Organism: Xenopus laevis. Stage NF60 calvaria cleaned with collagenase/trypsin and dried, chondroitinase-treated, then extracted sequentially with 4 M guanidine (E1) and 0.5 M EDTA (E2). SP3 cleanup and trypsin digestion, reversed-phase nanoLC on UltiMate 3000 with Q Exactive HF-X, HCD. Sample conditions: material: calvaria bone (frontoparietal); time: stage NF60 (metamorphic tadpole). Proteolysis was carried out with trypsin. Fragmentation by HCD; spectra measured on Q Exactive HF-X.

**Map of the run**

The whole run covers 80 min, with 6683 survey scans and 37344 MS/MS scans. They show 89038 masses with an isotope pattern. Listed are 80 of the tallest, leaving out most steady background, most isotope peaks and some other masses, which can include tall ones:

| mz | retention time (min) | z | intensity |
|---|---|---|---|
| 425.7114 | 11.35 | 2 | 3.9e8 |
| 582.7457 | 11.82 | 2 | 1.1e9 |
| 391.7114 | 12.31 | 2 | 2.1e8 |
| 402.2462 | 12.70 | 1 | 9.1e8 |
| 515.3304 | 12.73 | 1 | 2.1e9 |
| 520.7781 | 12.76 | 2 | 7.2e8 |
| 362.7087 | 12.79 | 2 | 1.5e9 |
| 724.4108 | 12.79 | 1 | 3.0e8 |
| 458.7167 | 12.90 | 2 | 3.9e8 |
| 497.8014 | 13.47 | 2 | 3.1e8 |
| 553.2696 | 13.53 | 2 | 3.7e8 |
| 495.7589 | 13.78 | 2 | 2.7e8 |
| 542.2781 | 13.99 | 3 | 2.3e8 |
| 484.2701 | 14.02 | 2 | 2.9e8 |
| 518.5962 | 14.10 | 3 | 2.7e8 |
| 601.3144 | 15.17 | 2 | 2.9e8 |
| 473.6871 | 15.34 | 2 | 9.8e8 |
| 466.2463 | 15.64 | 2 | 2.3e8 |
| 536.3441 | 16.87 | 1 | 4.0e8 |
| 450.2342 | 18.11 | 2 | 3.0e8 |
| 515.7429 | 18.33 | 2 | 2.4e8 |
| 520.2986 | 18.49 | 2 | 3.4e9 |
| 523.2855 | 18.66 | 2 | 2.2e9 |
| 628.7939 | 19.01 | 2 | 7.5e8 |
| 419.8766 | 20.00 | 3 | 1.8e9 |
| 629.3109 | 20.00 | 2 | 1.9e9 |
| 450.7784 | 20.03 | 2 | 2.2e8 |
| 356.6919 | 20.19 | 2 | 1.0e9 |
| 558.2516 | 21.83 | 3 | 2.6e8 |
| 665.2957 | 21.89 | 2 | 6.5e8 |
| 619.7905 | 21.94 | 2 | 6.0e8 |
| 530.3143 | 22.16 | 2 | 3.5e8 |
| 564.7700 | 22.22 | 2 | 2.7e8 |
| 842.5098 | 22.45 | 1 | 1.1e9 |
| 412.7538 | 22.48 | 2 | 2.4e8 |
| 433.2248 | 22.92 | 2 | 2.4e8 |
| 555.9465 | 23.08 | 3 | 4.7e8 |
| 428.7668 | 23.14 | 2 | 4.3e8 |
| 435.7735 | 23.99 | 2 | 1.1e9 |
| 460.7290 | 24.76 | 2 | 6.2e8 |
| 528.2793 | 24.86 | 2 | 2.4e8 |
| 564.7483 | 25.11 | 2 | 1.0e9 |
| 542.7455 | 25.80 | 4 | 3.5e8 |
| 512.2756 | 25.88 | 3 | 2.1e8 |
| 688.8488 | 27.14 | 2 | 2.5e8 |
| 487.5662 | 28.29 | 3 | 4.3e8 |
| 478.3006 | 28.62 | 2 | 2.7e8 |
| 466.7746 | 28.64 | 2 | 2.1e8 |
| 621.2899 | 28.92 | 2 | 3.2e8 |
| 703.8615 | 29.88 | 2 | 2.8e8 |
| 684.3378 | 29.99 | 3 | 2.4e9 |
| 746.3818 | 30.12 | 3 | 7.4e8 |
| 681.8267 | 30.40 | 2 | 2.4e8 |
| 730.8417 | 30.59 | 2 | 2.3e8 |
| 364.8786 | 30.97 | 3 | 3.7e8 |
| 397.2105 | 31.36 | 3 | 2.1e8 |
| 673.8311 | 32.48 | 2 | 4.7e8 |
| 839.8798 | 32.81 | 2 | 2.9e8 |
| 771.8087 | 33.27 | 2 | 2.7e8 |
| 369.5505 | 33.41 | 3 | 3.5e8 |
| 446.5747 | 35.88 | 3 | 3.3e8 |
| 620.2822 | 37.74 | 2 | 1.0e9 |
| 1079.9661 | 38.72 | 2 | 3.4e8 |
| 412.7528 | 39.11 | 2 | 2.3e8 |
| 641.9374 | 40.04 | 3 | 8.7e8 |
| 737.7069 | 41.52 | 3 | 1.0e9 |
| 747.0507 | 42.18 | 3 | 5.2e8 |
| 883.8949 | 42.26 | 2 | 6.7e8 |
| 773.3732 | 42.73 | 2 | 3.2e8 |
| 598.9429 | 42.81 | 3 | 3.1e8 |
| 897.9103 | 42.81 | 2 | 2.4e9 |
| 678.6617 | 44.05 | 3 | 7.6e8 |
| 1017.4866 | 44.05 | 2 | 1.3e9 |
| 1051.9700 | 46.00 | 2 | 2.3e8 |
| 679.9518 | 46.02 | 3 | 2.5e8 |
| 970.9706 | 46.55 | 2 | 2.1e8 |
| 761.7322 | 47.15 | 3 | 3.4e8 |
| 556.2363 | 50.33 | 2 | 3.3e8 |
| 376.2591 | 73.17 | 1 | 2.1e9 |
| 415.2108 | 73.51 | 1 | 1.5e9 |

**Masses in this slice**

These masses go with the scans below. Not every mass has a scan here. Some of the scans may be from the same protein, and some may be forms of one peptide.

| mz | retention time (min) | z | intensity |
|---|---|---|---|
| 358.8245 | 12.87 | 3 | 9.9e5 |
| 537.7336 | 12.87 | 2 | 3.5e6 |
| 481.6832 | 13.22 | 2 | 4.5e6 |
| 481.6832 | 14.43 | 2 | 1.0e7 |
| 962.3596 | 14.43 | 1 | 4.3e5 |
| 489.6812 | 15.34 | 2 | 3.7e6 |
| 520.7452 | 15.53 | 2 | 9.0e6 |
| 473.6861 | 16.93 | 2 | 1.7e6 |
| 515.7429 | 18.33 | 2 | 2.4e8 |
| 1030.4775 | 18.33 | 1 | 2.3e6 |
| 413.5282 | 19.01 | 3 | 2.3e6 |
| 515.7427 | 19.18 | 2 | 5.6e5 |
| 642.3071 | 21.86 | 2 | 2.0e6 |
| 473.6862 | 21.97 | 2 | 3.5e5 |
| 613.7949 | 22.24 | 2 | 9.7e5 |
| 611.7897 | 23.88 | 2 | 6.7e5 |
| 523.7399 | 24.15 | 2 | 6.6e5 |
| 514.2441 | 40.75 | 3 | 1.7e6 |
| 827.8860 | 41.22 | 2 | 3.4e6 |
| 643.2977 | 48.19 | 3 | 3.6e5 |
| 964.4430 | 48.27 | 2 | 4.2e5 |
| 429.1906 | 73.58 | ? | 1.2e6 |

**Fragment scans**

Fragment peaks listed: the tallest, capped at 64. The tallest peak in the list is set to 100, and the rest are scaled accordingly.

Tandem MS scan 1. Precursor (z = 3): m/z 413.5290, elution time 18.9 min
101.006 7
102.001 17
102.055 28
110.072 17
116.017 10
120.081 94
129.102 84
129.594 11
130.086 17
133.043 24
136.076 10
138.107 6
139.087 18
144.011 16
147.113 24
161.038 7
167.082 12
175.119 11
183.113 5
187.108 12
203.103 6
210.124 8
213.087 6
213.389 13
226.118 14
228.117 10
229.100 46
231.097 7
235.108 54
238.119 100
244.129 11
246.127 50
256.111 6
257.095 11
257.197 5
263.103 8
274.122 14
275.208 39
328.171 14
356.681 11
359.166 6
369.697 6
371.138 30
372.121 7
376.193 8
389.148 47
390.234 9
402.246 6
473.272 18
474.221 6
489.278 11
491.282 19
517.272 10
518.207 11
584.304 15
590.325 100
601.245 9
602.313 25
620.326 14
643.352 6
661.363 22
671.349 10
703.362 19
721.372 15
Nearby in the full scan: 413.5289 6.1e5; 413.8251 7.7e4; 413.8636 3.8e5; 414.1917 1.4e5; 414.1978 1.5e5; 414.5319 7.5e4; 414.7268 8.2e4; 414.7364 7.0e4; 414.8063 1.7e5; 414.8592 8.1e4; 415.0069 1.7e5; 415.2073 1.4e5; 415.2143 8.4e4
What it could be: none found

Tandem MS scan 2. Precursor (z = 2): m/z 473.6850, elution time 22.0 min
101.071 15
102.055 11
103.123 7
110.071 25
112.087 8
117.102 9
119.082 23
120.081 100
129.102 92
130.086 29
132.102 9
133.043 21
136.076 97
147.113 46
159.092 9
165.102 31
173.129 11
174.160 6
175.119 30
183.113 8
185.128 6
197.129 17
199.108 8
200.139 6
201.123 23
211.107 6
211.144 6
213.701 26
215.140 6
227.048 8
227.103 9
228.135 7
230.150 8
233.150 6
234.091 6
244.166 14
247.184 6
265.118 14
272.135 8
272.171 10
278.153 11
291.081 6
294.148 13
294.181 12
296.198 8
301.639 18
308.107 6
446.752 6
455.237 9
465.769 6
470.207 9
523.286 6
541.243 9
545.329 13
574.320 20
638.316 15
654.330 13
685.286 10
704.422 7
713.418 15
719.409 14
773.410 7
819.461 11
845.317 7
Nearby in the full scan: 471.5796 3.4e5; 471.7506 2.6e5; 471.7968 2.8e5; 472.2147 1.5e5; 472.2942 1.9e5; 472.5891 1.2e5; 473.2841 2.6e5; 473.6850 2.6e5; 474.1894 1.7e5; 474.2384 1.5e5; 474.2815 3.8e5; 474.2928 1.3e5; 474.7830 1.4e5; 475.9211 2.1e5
What it could be:
- TC(cam)EDYMK (prob. 98%)
Source protein: IZUMO1 receptor, JUNO L homeolog precursor (izumo1r.L, Q6GPF7)
Interpreted peaks:
y1: 147.11
y2: 278.15
y5: 685.29
y6: 845.32
y1-18: 129.10
y1-17: 130.09
a2: 234.09
imm E: 102.06
imm C(cam): 133.04
imm Y: 136.08

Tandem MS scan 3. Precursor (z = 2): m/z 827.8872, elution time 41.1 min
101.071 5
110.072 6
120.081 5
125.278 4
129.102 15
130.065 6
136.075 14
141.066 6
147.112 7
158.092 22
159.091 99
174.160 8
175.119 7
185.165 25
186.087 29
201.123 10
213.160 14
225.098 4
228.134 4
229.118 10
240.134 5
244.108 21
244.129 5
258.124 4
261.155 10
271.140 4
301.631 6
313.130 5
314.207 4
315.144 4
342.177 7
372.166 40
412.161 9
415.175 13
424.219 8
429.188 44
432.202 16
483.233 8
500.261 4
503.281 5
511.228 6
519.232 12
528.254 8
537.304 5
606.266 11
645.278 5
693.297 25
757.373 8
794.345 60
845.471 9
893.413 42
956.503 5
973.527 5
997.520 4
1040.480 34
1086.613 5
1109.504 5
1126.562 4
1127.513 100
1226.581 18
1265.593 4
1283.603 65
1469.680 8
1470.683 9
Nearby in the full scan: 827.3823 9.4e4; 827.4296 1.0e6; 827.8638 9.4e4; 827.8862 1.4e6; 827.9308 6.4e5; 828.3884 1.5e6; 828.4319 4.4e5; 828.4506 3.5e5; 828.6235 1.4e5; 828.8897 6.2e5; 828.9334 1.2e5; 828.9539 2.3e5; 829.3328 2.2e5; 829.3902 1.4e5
What it could be:
- NAWGVSFVTSSSPC(cam)R (prob. 99%)
Source protein: IZUMO1 receptor, JUNO L homeolog precursor (izumo1r.L, Q6GPF7)
Interpreted peaks:
y1: 175.12
y3: 432.20
y4: 519.23
y5: 606.27
y6: 693.30
y7: 794.35
y8: 893.41
y9: 1040.48
y10: 1127.51
y11: 1226.58
y12: 1283.60
y13: 1469.68
b2: 186.09
b3: 372.17
b4: 429.19
b5: 528.25
y3-17: 415.18
y10-18: 1109.50
y12-18: 1265.59
b4-17: 412.16
b5-17: 511.23
a2: 158.09
a5: 500.26
internal-VT: 201.12
internal-WG: 244.11
internal-GVS: 244.13
internal-AW: 258.12
internal-AWG: 315.14
imm F: 120.08
imm W: 159.09
y13 M+1: 1470.68

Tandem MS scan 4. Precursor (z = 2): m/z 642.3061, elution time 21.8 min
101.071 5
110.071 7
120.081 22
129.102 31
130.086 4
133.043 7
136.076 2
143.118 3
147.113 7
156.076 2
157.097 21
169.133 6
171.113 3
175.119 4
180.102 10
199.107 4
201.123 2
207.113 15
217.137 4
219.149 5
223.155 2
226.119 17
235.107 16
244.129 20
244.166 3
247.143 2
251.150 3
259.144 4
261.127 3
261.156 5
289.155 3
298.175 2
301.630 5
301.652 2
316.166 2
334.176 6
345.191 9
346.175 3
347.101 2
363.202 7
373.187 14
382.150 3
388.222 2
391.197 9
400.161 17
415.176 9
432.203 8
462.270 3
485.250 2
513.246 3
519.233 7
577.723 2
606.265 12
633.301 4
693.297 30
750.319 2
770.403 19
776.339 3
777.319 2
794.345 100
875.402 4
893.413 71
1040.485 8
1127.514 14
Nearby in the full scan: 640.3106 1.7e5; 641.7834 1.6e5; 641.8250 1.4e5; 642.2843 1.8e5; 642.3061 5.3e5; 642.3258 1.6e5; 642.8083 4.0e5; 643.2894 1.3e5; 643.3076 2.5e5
Relative to scan 3, this peptide measures about 371.16 Da lighter. Recurring here: that scan's y3, y4, y5, y6, y7, y8, y9 and y10. Moved by the same mass: scan 3's b5 to 157.10 (b2 here).
What it could be:
- GVSFVTSSSPC(cam)R (prob. 99%)
Source protein: IZUMO1 receptor, JUNO L homeolog precursor (izumo1r.L, Q6GPF7)
Interpreted peaks:
y1: 175.12
y3: 432.20
y4: 519.23
y5: 606.27
y6: 693.30
y7: 794.35
y8: 893.41
y9: 1040.49
y10: 1127.51
b2: 157.10
b3: 244.13
b4: 391.20
y3-17: 415.18
y7-18: 776.34
y7-17: 777.32
y8-18: 875.40
b3-18: 226.12
b4-18: 373.19
a2: 129.10
a4: 363.20
p-18(2+): 633.30
internal-VT: 201.12
internal-SF-28: 207.11
internal-FV-28: 219.15
internal-SF: 235.11
internal-FV: 247.14
internal-VSF-18: 316.17
internal-VSF: 334.18
imm F: 120.08
imm C(cam): 133.04

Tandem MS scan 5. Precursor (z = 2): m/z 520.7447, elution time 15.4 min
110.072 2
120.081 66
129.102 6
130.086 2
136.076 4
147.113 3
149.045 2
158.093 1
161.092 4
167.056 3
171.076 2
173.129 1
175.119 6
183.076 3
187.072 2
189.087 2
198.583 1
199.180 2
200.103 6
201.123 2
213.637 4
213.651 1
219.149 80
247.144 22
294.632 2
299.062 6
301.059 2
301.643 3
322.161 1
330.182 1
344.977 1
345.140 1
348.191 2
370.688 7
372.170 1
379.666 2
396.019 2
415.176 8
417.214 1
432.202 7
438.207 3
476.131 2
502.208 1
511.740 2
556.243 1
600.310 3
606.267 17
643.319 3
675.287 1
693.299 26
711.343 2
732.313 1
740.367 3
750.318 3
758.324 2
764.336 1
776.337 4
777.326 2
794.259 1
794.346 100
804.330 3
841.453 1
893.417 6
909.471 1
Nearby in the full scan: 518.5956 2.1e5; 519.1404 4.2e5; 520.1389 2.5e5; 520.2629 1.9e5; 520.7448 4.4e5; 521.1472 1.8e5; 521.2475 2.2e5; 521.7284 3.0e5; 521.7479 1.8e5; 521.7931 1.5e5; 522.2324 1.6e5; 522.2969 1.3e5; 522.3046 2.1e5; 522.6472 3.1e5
Compared with scan 4, the neutral mass is about 243.12 Da lighter. The peaks in common include scan 4's y1, y3, y5, y6, y7 and y8.
What it could be:
- FVTSSSPC(cam)R (prob. 99%)
Source protein: IZUMO1 receptor, JUNO L homeolog precursor (izumo1r.L, Q6GPF7)
Interpreted peaks:
y1: 175.12
y3: 432.20
y5: 606.27
y6: 693.30
y7: 794.35
y8: 893.42
b2: 247.14
b3: 348.19
y1-17: 158.09
y3-17: 415.18
y4-17: 502.21
y5-18(2+): 294.63
y6-18: 675.29
y7-18: 776.34
y7-17: 777.33
y8-18(2+): 438.21
b3-18: 330.18
b4-18: 417.21
a2: 219.15
p-18(2+): 511.74
internal-TS-28: 161.09
internal-TS-18: 171.08
internal-VT-28: 173.13
internal-TS: 189.09
internal-VT: 201.12
imm F: 120.08

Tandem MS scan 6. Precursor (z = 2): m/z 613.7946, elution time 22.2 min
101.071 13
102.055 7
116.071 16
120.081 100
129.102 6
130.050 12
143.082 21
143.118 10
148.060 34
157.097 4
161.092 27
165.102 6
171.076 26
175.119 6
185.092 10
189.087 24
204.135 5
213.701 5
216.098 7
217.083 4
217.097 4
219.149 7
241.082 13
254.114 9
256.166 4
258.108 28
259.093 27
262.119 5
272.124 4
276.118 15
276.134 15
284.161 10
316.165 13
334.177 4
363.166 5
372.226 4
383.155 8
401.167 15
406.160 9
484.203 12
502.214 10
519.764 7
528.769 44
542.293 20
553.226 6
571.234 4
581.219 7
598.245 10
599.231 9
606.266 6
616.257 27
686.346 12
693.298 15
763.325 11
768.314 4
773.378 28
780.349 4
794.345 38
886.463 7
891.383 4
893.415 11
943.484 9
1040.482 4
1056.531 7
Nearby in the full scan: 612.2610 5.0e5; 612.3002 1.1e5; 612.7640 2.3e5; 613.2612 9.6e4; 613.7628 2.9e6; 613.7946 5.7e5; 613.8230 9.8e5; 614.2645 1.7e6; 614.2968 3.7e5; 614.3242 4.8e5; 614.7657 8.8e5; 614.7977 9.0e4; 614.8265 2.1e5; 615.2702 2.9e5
Relative to scan 4, the neutral mass is about 57.02 Da lighter. The peaks in common include scan 4's y1, y5, y6, y7, y8 and y9. Moved by the same mass: scan 4's b4 to 334.18 (b3 here).
What it could be:
- VSFVTSSSPC(cam)R (prob. 95%)
Source protein: IZUMO1 receptor, JUNO L homeolog precursor (izumo1r.L, Q6GPF7)
Interpreted peaks:
y1: 175.12
y5: 606.27
y6: 693.30
y7: 794.35
y8: 893.42
y9: 1040.48
b3: 334.18
b3-18: 316.17
internal-SSP-18: 254.11
internal-TSS-18: 258.11
internal-SSP: 272.12
internal-TSS: 276.12
imm F: 120.08

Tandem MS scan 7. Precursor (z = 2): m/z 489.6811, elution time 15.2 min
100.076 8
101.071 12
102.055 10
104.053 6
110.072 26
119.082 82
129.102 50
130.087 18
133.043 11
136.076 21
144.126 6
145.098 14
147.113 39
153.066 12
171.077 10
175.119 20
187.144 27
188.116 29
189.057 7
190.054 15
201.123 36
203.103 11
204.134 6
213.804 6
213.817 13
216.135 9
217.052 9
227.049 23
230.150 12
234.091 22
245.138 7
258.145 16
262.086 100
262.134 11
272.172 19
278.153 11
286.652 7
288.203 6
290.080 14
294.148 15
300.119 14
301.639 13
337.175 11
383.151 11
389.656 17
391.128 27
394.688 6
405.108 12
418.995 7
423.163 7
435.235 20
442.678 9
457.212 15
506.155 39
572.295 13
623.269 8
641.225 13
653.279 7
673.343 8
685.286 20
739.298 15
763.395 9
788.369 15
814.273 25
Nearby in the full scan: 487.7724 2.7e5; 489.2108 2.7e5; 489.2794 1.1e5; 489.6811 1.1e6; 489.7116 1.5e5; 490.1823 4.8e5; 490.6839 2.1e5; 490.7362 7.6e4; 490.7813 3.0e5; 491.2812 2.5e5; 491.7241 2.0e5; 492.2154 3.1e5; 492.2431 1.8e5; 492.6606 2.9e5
What it could be:
- TC(cam)EDYM(diox)K (prob. 45%)
- something else (prob. 55%)
Source protein: IZUMO1 receptor, JUNO L homeolog precursor (izumo1r.L, Q6GPF7), if the peptide is right
Interpreted peaks:
y1: 147.11
b2: 262.09
b3: 391.13
b4: 506.16
y1-18: 129.10
y1-17: 130.09
a2: 234.09
internal-C(cam)ED: 405.11
imm E: 102.06
imm M: 104.05
imm C(cam): 133.04
imm Y: 136.08

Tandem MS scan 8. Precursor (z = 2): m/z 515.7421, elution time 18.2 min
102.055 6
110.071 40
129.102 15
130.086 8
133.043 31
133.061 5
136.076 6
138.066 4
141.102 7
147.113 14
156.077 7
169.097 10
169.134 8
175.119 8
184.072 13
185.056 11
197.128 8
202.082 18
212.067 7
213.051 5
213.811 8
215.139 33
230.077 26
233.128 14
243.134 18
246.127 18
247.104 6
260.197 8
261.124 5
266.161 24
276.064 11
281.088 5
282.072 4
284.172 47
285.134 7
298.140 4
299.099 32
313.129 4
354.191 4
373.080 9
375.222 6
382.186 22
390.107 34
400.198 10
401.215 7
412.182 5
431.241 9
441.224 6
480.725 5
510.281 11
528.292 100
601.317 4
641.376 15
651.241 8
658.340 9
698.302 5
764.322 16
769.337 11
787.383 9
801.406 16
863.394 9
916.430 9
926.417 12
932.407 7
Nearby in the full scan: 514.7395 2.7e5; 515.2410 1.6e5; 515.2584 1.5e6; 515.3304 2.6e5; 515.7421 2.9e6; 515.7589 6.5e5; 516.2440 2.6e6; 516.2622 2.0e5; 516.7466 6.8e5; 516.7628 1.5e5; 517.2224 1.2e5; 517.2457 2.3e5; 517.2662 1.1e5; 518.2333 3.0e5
What it could be:
- NDC(cam)IPFHK (prob. 99%)
Source protein: IZUMO1 receptor, JUNO L homeolog precursor (izumo1r.L, Q6GPF7)
Interpreted peaks:
y1: 147.11
y2: 284.17
y3: 431.24
y4: 528.29
y5: 641.38
y6: 801.41
y7: 916.43
b2: 230.08
b3: 390.11
y1-18: 129.10
y1-17: 130.09
y2-18: 266.16
y4-18: 510.28
b2-18: 212.07
b2-17: 213.05
b3-17: 373.08
a2: 202.08
internal-DC(cam): 276.06
internal-FH: 285.13
internal-PFH: 382.19
imm H: 110.07
imm C(cam): 133.04

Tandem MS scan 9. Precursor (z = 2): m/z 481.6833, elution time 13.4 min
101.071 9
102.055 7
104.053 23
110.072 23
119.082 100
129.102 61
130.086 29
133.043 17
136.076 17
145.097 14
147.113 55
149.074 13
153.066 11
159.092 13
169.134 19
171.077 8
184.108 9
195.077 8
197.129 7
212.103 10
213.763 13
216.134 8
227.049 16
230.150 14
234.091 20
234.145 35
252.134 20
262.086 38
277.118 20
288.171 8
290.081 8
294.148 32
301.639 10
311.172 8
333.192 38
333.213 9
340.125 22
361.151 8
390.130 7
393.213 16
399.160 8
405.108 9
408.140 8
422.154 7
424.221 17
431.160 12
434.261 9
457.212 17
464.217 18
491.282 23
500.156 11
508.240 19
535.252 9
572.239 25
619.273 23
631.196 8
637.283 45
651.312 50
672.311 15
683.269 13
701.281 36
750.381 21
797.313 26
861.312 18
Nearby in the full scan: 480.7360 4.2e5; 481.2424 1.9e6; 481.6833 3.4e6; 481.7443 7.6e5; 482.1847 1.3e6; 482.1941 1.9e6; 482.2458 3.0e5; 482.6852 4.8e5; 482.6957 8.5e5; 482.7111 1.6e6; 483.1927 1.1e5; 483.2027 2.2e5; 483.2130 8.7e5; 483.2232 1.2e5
Against scan 2, this peptide measures about 16.00 Da heavier. Recurring here: scan 2's y1. Moved by the same mass: that scan's y2 to 294.15, y5 to 701.28, y6 to 861.31.
What it could be:
- TC(cam)EDYM(ox)K (prob. 99%)
Source protein: IZUMO1 receptor, JUNO L homeolog precursor (izumo1r.L, Q6GPF7)
Interpreted peaks:
y1: 147.11
y2: 294.15
y3: 457.21
y4: 572.24
y5: 701.28
y6: 861.31
y6(2+): 431.16
b2: 262.09
y1-18: 129.10
y1-17: 130.09
y2-64: 230.15
y2-17: 277.12
y3-64: 393.21
y4-64: 508.24
y5-64: 637.28
y5-18: 683.27
y6-64: 797.31
y6-64(2+): 399.16
y6-18(2+): 422.15
a2: 234.09
internal-EDY-18: 390.13
internal-C(cam)ED: 405.11
internal-EDY: 408.14
imm E: 102.06
imm M: 104.05
imm C(cam): 133.04
imm Y: 136.08
Further peaks fit a co-eluting peptide: NPVC(cam)GTVSK (2+, m/z 481.24): b2 212.10, y2 234.15, b3 311.17, y3 333.21, y4 434.26, y5 491.28, y6 651.31, y7 750.38

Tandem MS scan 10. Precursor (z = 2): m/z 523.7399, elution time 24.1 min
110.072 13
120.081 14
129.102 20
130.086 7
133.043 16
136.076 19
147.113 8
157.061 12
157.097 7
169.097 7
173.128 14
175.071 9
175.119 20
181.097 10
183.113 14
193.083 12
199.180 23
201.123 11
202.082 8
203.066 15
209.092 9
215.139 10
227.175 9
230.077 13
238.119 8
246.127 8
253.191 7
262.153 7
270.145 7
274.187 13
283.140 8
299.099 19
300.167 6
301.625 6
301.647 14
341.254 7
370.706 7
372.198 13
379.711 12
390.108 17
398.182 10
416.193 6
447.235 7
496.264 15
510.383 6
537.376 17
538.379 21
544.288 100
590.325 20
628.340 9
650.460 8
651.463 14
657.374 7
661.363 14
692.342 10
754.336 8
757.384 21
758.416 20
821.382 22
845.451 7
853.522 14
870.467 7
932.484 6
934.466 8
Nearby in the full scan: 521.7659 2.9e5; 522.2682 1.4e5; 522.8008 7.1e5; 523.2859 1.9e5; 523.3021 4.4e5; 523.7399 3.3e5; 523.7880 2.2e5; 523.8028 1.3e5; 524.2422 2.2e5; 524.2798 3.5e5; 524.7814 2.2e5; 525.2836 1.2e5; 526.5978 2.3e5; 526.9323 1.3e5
Compared with scan 8, the neutral mass is about 16.00 Da heavier. The peaks in common include scan 8's b2, b3 and y1. Moved by the same mass: that scan's y2 to 300.17, y3 to 447.24, y4 to 544.29, y5 to 657.37.
What it could be:
- NDC(cam)IPFH(ox)K (prob. 90%)
Source protein: IZUMO1 receptor, JUNO L homeolog precursor (izumo1r.L, Q6GPF7)
Interpreted peaks:
y1: 147.11
y2: 300.17
y3: 447.24
y4: 544.29
y5: 657.37
b2: 230.08
b3: 390.11
y1-18: 129.10
y1-17: 130.09
y2-17: 283.14
a2: 202.08
internal-PFH(ox): 398.18
imm H: 110.07
imm F: 120.08
imm C(cam): 133.04

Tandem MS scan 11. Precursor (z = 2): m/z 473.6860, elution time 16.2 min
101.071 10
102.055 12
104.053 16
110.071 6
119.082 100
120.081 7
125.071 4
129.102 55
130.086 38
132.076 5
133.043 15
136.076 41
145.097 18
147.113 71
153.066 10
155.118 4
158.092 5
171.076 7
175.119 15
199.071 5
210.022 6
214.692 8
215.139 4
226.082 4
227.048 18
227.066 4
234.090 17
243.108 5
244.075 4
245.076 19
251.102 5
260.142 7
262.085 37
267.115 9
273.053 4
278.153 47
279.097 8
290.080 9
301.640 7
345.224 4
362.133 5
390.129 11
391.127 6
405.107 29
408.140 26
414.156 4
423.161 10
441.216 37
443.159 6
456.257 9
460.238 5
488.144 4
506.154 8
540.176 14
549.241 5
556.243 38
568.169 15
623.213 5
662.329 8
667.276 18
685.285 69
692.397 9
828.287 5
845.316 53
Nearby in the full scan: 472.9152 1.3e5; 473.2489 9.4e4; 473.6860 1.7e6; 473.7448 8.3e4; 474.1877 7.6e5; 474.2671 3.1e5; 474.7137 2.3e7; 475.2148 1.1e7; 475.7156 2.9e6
Same precursor as scan 2, but 6 min earlier. The peaks in common include scan 2's y1, y2, y5 and y6.
What it could be:
- TC(cam)EDYMK (prob. 99%)
Source protein: IZUMO1 receptor, JUNO L homeolog precursor (izumo1r.L, Q6GPF7)
Interpreted peaks:
y1: 147.11
y2: 278.15
y3: 441.22
y4: 556.24
y5: 685.29
y6: 845.32
y6(2+): 423.16
b2: 262.09
b3: 391.13
b4: 506.15
y1-18: 129.10
y1-17: 130.09
y2-18: 260.14
y5-18: 667.28
y6-17: 828.29
y6-18(2+): 414.16
b2-18: 244.08
b4-18: 488.14
a2: 234.09
internal-ED-18: 227.07
internal-ED: 245.08
internal-DY-28: 251.10
internal-DY: 279.10
internal-C(cam)E: 290.08
internal-EDY-18: 390.13
internal-C(cam)ED: 405.11
internal-EDY: 408.14
internal-C(cam)EDY: 568.17
imm E: 102.06
imm M: 104.05
imm C(cam): 133.04
imm Y: 136.08

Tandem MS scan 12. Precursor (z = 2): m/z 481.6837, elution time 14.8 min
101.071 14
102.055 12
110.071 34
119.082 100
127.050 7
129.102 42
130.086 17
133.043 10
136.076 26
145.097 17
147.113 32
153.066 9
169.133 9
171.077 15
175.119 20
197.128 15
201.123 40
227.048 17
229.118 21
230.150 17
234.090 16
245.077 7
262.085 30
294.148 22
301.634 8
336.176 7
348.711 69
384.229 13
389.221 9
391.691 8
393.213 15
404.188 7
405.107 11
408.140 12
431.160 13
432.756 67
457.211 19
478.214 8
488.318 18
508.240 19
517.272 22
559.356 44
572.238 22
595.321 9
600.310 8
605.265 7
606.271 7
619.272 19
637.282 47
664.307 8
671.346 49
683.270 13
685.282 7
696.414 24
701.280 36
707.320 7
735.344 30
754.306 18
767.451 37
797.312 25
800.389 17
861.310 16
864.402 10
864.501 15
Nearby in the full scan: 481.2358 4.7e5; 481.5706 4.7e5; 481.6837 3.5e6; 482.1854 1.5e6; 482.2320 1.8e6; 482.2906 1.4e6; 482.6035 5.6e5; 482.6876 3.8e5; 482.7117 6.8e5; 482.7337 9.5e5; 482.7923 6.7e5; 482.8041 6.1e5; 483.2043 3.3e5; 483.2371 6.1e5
Same precursor as scan 9. The peaks in common include scan 9's b2, y1, y2, y3, y4, y5, y6 and y6(2+).
What it could be:
- TC(cam)EDYM(ox)K (prob. 99%)
Source protein: IZUMO1 receptor, JUNO L homeolog precursor (izumo1r.L, Q6GPF7)
Interpreted peaks:
y1: 147.11
y2: 294.15
y3: 457.21
y4: 572.24
y5: 701.28
y6: 861.31
y6(2+): 431.16
b2: 262.09
y1-18: 129.10
y1-17: 130.09
y2-64: 230.15
y3-64: 393.21
y4-64: 508.24
y5-64: 637.28
y5-18: 683.27
y6-64: 797.31
a2: 234.09
imm E: 102.06
imm C(cam): 133.04
imm Y: 136.08
Further peaks fit a co-eluting peptide: VPAHAVLTR (2+, m/z 482.29): y1 175.12, b2 197.13, y4 488.32, y5 559.36, y6 696.41, y7 767.45, y8 864.50

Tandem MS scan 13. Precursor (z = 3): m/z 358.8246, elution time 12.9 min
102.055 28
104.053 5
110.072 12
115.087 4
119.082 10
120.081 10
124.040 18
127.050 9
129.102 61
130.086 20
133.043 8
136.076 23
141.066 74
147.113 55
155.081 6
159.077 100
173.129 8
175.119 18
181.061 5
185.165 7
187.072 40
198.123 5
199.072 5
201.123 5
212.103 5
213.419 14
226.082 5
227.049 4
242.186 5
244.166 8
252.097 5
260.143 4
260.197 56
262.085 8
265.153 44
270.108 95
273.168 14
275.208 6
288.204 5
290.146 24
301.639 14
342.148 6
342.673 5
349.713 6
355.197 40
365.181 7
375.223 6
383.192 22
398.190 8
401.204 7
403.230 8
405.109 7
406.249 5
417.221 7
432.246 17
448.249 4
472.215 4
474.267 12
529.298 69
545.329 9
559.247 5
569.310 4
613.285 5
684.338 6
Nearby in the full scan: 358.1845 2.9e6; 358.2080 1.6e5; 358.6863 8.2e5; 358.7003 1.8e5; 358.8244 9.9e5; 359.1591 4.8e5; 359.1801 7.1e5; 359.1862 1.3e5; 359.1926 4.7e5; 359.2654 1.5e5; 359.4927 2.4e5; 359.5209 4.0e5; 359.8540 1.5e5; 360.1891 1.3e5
Compared with scan 11, the neutral mass is about 128.09 Da heavier. The peaks in common include that scan's b2 and y1. Moved by the same mass: scan 11's y2 to 406.25 (y3 here), y3 to 569.31 (y4 here), y4 to 684.34 (y5 here).
What it could be:
- TC(cam)EDYMKK (prob. 90%)
Source protein: IZUMO1 receptor, JUNO L homeolog precursor (izumo1r.L, Q6GPF7)
Interpreted peaks:
y1: 147.11
y2: 275.21
y3: 406.25
y4: 569.31
y5: 684.34
y5(2+): 342.67
b2: 262.09
y1-18: 129.10
y1-17: 130.09
y6-18(2+): 398.19
imm E: 102.06
imm M: 104.05
imm C(cam): 133.04
imm Y: 136.08

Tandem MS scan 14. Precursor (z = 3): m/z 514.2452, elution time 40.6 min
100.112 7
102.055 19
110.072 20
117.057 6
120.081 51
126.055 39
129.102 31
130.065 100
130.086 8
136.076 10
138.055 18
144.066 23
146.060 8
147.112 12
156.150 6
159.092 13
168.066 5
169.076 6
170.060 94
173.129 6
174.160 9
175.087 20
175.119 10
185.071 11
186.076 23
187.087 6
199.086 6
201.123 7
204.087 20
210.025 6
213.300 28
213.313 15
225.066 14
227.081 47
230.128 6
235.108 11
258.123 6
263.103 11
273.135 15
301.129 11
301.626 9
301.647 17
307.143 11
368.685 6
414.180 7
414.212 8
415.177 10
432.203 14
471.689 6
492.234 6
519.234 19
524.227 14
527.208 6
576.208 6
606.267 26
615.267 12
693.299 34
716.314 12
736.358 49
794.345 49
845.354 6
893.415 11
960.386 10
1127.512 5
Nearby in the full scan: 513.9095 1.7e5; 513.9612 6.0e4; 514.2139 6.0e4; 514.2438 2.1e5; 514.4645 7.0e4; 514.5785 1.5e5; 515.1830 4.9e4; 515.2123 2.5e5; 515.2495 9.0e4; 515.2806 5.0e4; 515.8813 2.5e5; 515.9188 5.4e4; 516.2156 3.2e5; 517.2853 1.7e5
Compared with scan 3, the neutral mass is about 114.05 Da lighter. Recurring here: scan 3's y1, y3, y4, y5, y6, y7, y8 and y10. Moved by the same mass: scan 3's b3 to 258.12 (b2 here), b5 to 414.21 (b4 here).
What it could be:
- AWGVSFVTSSSPC(cam)R (prob. 98%)
Source protein: IZUMO1 receptor, JUNO L homeolog precursor (izumo1r.L, Q6GPF7)
Interpreted peaks:
y1: 175.12
y3: 432.20
y4: 519.23
y5: 606.27
y6: 693.30
y7: 794.35
y8: 893.42
y10: 1127.51
b2: 258.12
b4: 414.21
y3-17: 415.18
a2: 230.13
imm F: 120.08
imm W: 159.09

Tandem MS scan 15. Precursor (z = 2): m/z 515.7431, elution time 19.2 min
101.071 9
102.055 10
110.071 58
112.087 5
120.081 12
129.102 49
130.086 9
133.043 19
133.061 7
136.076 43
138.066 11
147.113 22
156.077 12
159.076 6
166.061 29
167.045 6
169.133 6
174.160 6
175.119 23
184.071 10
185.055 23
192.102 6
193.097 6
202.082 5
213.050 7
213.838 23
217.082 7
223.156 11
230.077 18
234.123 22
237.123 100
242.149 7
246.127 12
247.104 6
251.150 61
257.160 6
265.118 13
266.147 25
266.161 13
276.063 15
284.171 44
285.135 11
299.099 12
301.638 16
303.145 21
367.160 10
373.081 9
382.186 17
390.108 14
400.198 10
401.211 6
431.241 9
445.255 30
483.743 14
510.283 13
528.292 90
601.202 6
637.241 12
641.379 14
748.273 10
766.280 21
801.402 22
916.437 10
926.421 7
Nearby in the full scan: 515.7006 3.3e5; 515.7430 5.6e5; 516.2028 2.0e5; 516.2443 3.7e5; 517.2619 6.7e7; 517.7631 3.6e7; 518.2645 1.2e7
Same precursor as scan 8. The peaks in common include that scan's b3, y1, y2, y3, y4, y5, y6 and y7.
What it could be:
- NDC(cam)IPFHK (prob. 99%)
Source protein: IZUMO1 receptor, JUNO L homeolog precursor (izumo1r.L, Q6GPF7)
Interpreted peaks:
y1: 147.11
y2: 284.17
y3: 431.24
y4: 528.29
y5: 641.38
y6: 801.40
y6(2+): 401.21
y7: 916.44
b2: 230.08
b3: 390.11
y1-18: 129.10
y1-17: 130.09
y2-18: 266.16
y4-18: 510.28
b2-17: 213.05
b3-17: 373.08
a2: 202.08
internal-PFH: 382.19
imm H: 110.07
imm F: 120.08
imm C(cam): 133.04

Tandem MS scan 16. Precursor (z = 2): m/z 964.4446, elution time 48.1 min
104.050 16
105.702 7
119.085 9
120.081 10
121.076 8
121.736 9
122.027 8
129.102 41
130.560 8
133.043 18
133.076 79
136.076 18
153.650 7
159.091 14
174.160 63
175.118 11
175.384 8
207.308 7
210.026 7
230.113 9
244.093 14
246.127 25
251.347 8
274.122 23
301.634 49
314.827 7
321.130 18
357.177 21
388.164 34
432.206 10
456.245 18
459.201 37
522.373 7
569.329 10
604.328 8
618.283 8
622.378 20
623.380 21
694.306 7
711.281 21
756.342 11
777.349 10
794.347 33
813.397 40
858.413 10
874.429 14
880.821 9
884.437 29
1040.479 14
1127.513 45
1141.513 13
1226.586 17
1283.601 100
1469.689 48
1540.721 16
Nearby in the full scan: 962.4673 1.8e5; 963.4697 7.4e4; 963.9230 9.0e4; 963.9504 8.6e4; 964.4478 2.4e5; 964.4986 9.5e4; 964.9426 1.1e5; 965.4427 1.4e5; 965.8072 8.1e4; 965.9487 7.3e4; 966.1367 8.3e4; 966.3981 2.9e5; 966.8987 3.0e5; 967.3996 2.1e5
Compared with scan 3, the neutral mass is about 273.11 Da heavier. Shared peaks include that scan's y1, y3, y7, y9, y10, y11, y12 and y13. Moved by the same mass: scan 3's b2 to 459.20 (b4 here).
What it could be:
- C(cam)LNAWGVSFVTSSSPC(cam)R (prob. 99%)
Source protein: IZUMO1 receptor, JUNO L homeolog precursor (izumo1r.L, Q6GPF7)
Interpreted peaks:
y1: 175.12
y3: 432.21
y7: 794.35
y9: 1040.48
y10: 1127.51
y11: 1226.59
y12: 1283.60
y13: 1469.69
y14: 1540.72
y16(2+): 884.44
b2: 274.12
b3: 388.16
b4: 459.20
a1: 133.04
a2: 246.13
imm F: 120.08
imm W: 159.09

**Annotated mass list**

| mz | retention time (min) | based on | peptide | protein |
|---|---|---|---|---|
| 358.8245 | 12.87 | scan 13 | TC(cam)EDYMKK | izumo1r.L |
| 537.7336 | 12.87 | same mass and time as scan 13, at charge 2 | TC(cam)EDYMKK | izumo1r.L |
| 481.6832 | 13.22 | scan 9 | TC(cam)EDYM(ox)K | izumo1r.L |
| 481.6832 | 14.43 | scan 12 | TC(cam)EDYM(ox)K | izumo1r.L |
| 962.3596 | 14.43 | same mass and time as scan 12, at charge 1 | TC(cam)EDYM(ox)K | izumo1r.L |
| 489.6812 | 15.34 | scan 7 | TC(cam)EDYM(diox)K (only a guess) | izumo1r.L, if the peptide is right |
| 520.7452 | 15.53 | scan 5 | FVTSSSPC(cam)R | izumo1r.L |
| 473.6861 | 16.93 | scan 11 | TC(cam)EDYMK | izumo1r.L |
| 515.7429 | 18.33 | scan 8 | NDC(cam)IPFHK | izumo1r.L |
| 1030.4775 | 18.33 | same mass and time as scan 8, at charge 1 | NDC(cam)IPFHK | izumo1r.L |
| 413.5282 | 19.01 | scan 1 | unknown | - |
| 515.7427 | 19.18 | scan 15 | NDC(cam)IPFHK | izumo1r.L |
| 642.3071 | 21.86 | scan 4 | GVSFVTSSSPC(cam)R | izumo1r.L |
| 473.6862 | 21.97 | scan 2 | TC(cam)EDYMK | izumo1r.L |
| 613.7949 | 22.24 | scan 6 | VSFVTSSSPC(cam)R | izumo1r.L |
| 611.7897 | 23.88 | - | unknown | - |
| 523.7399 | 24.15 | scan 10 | NDC(cam)IPFH(ox)K | izumo1r.L |
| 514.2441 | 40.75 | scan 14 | AWGVSFVTSSSPC(cam)R | izumo1r.L |
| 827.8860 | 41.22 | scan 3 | NAWGVSFVTSSSPC(cam)R | izumo1r.L |
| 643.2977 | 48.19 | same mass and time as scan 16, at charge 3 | C(cam)LNAWGVSFVTSSSPC(cam)R | izumo1r.L |
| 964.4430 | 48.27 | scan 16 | C(cam)LNAWGVSFVTSSSPC(cam)R | izumo1r.L |
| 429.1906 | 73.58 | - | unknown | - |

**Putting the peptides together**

- Scans 2, 3, 4, 5, 6, 8, 9, 10, 11, 12, 13, 14, 15 and 16: 9 peptides of IZUMO1 receptor, JUNO L homeolog precursor (izumo1r.L, Q6GPF7). These scans cover residues 80-87, 152-159 and 168-184 of its 233 residues. Scan 7 may belong here too.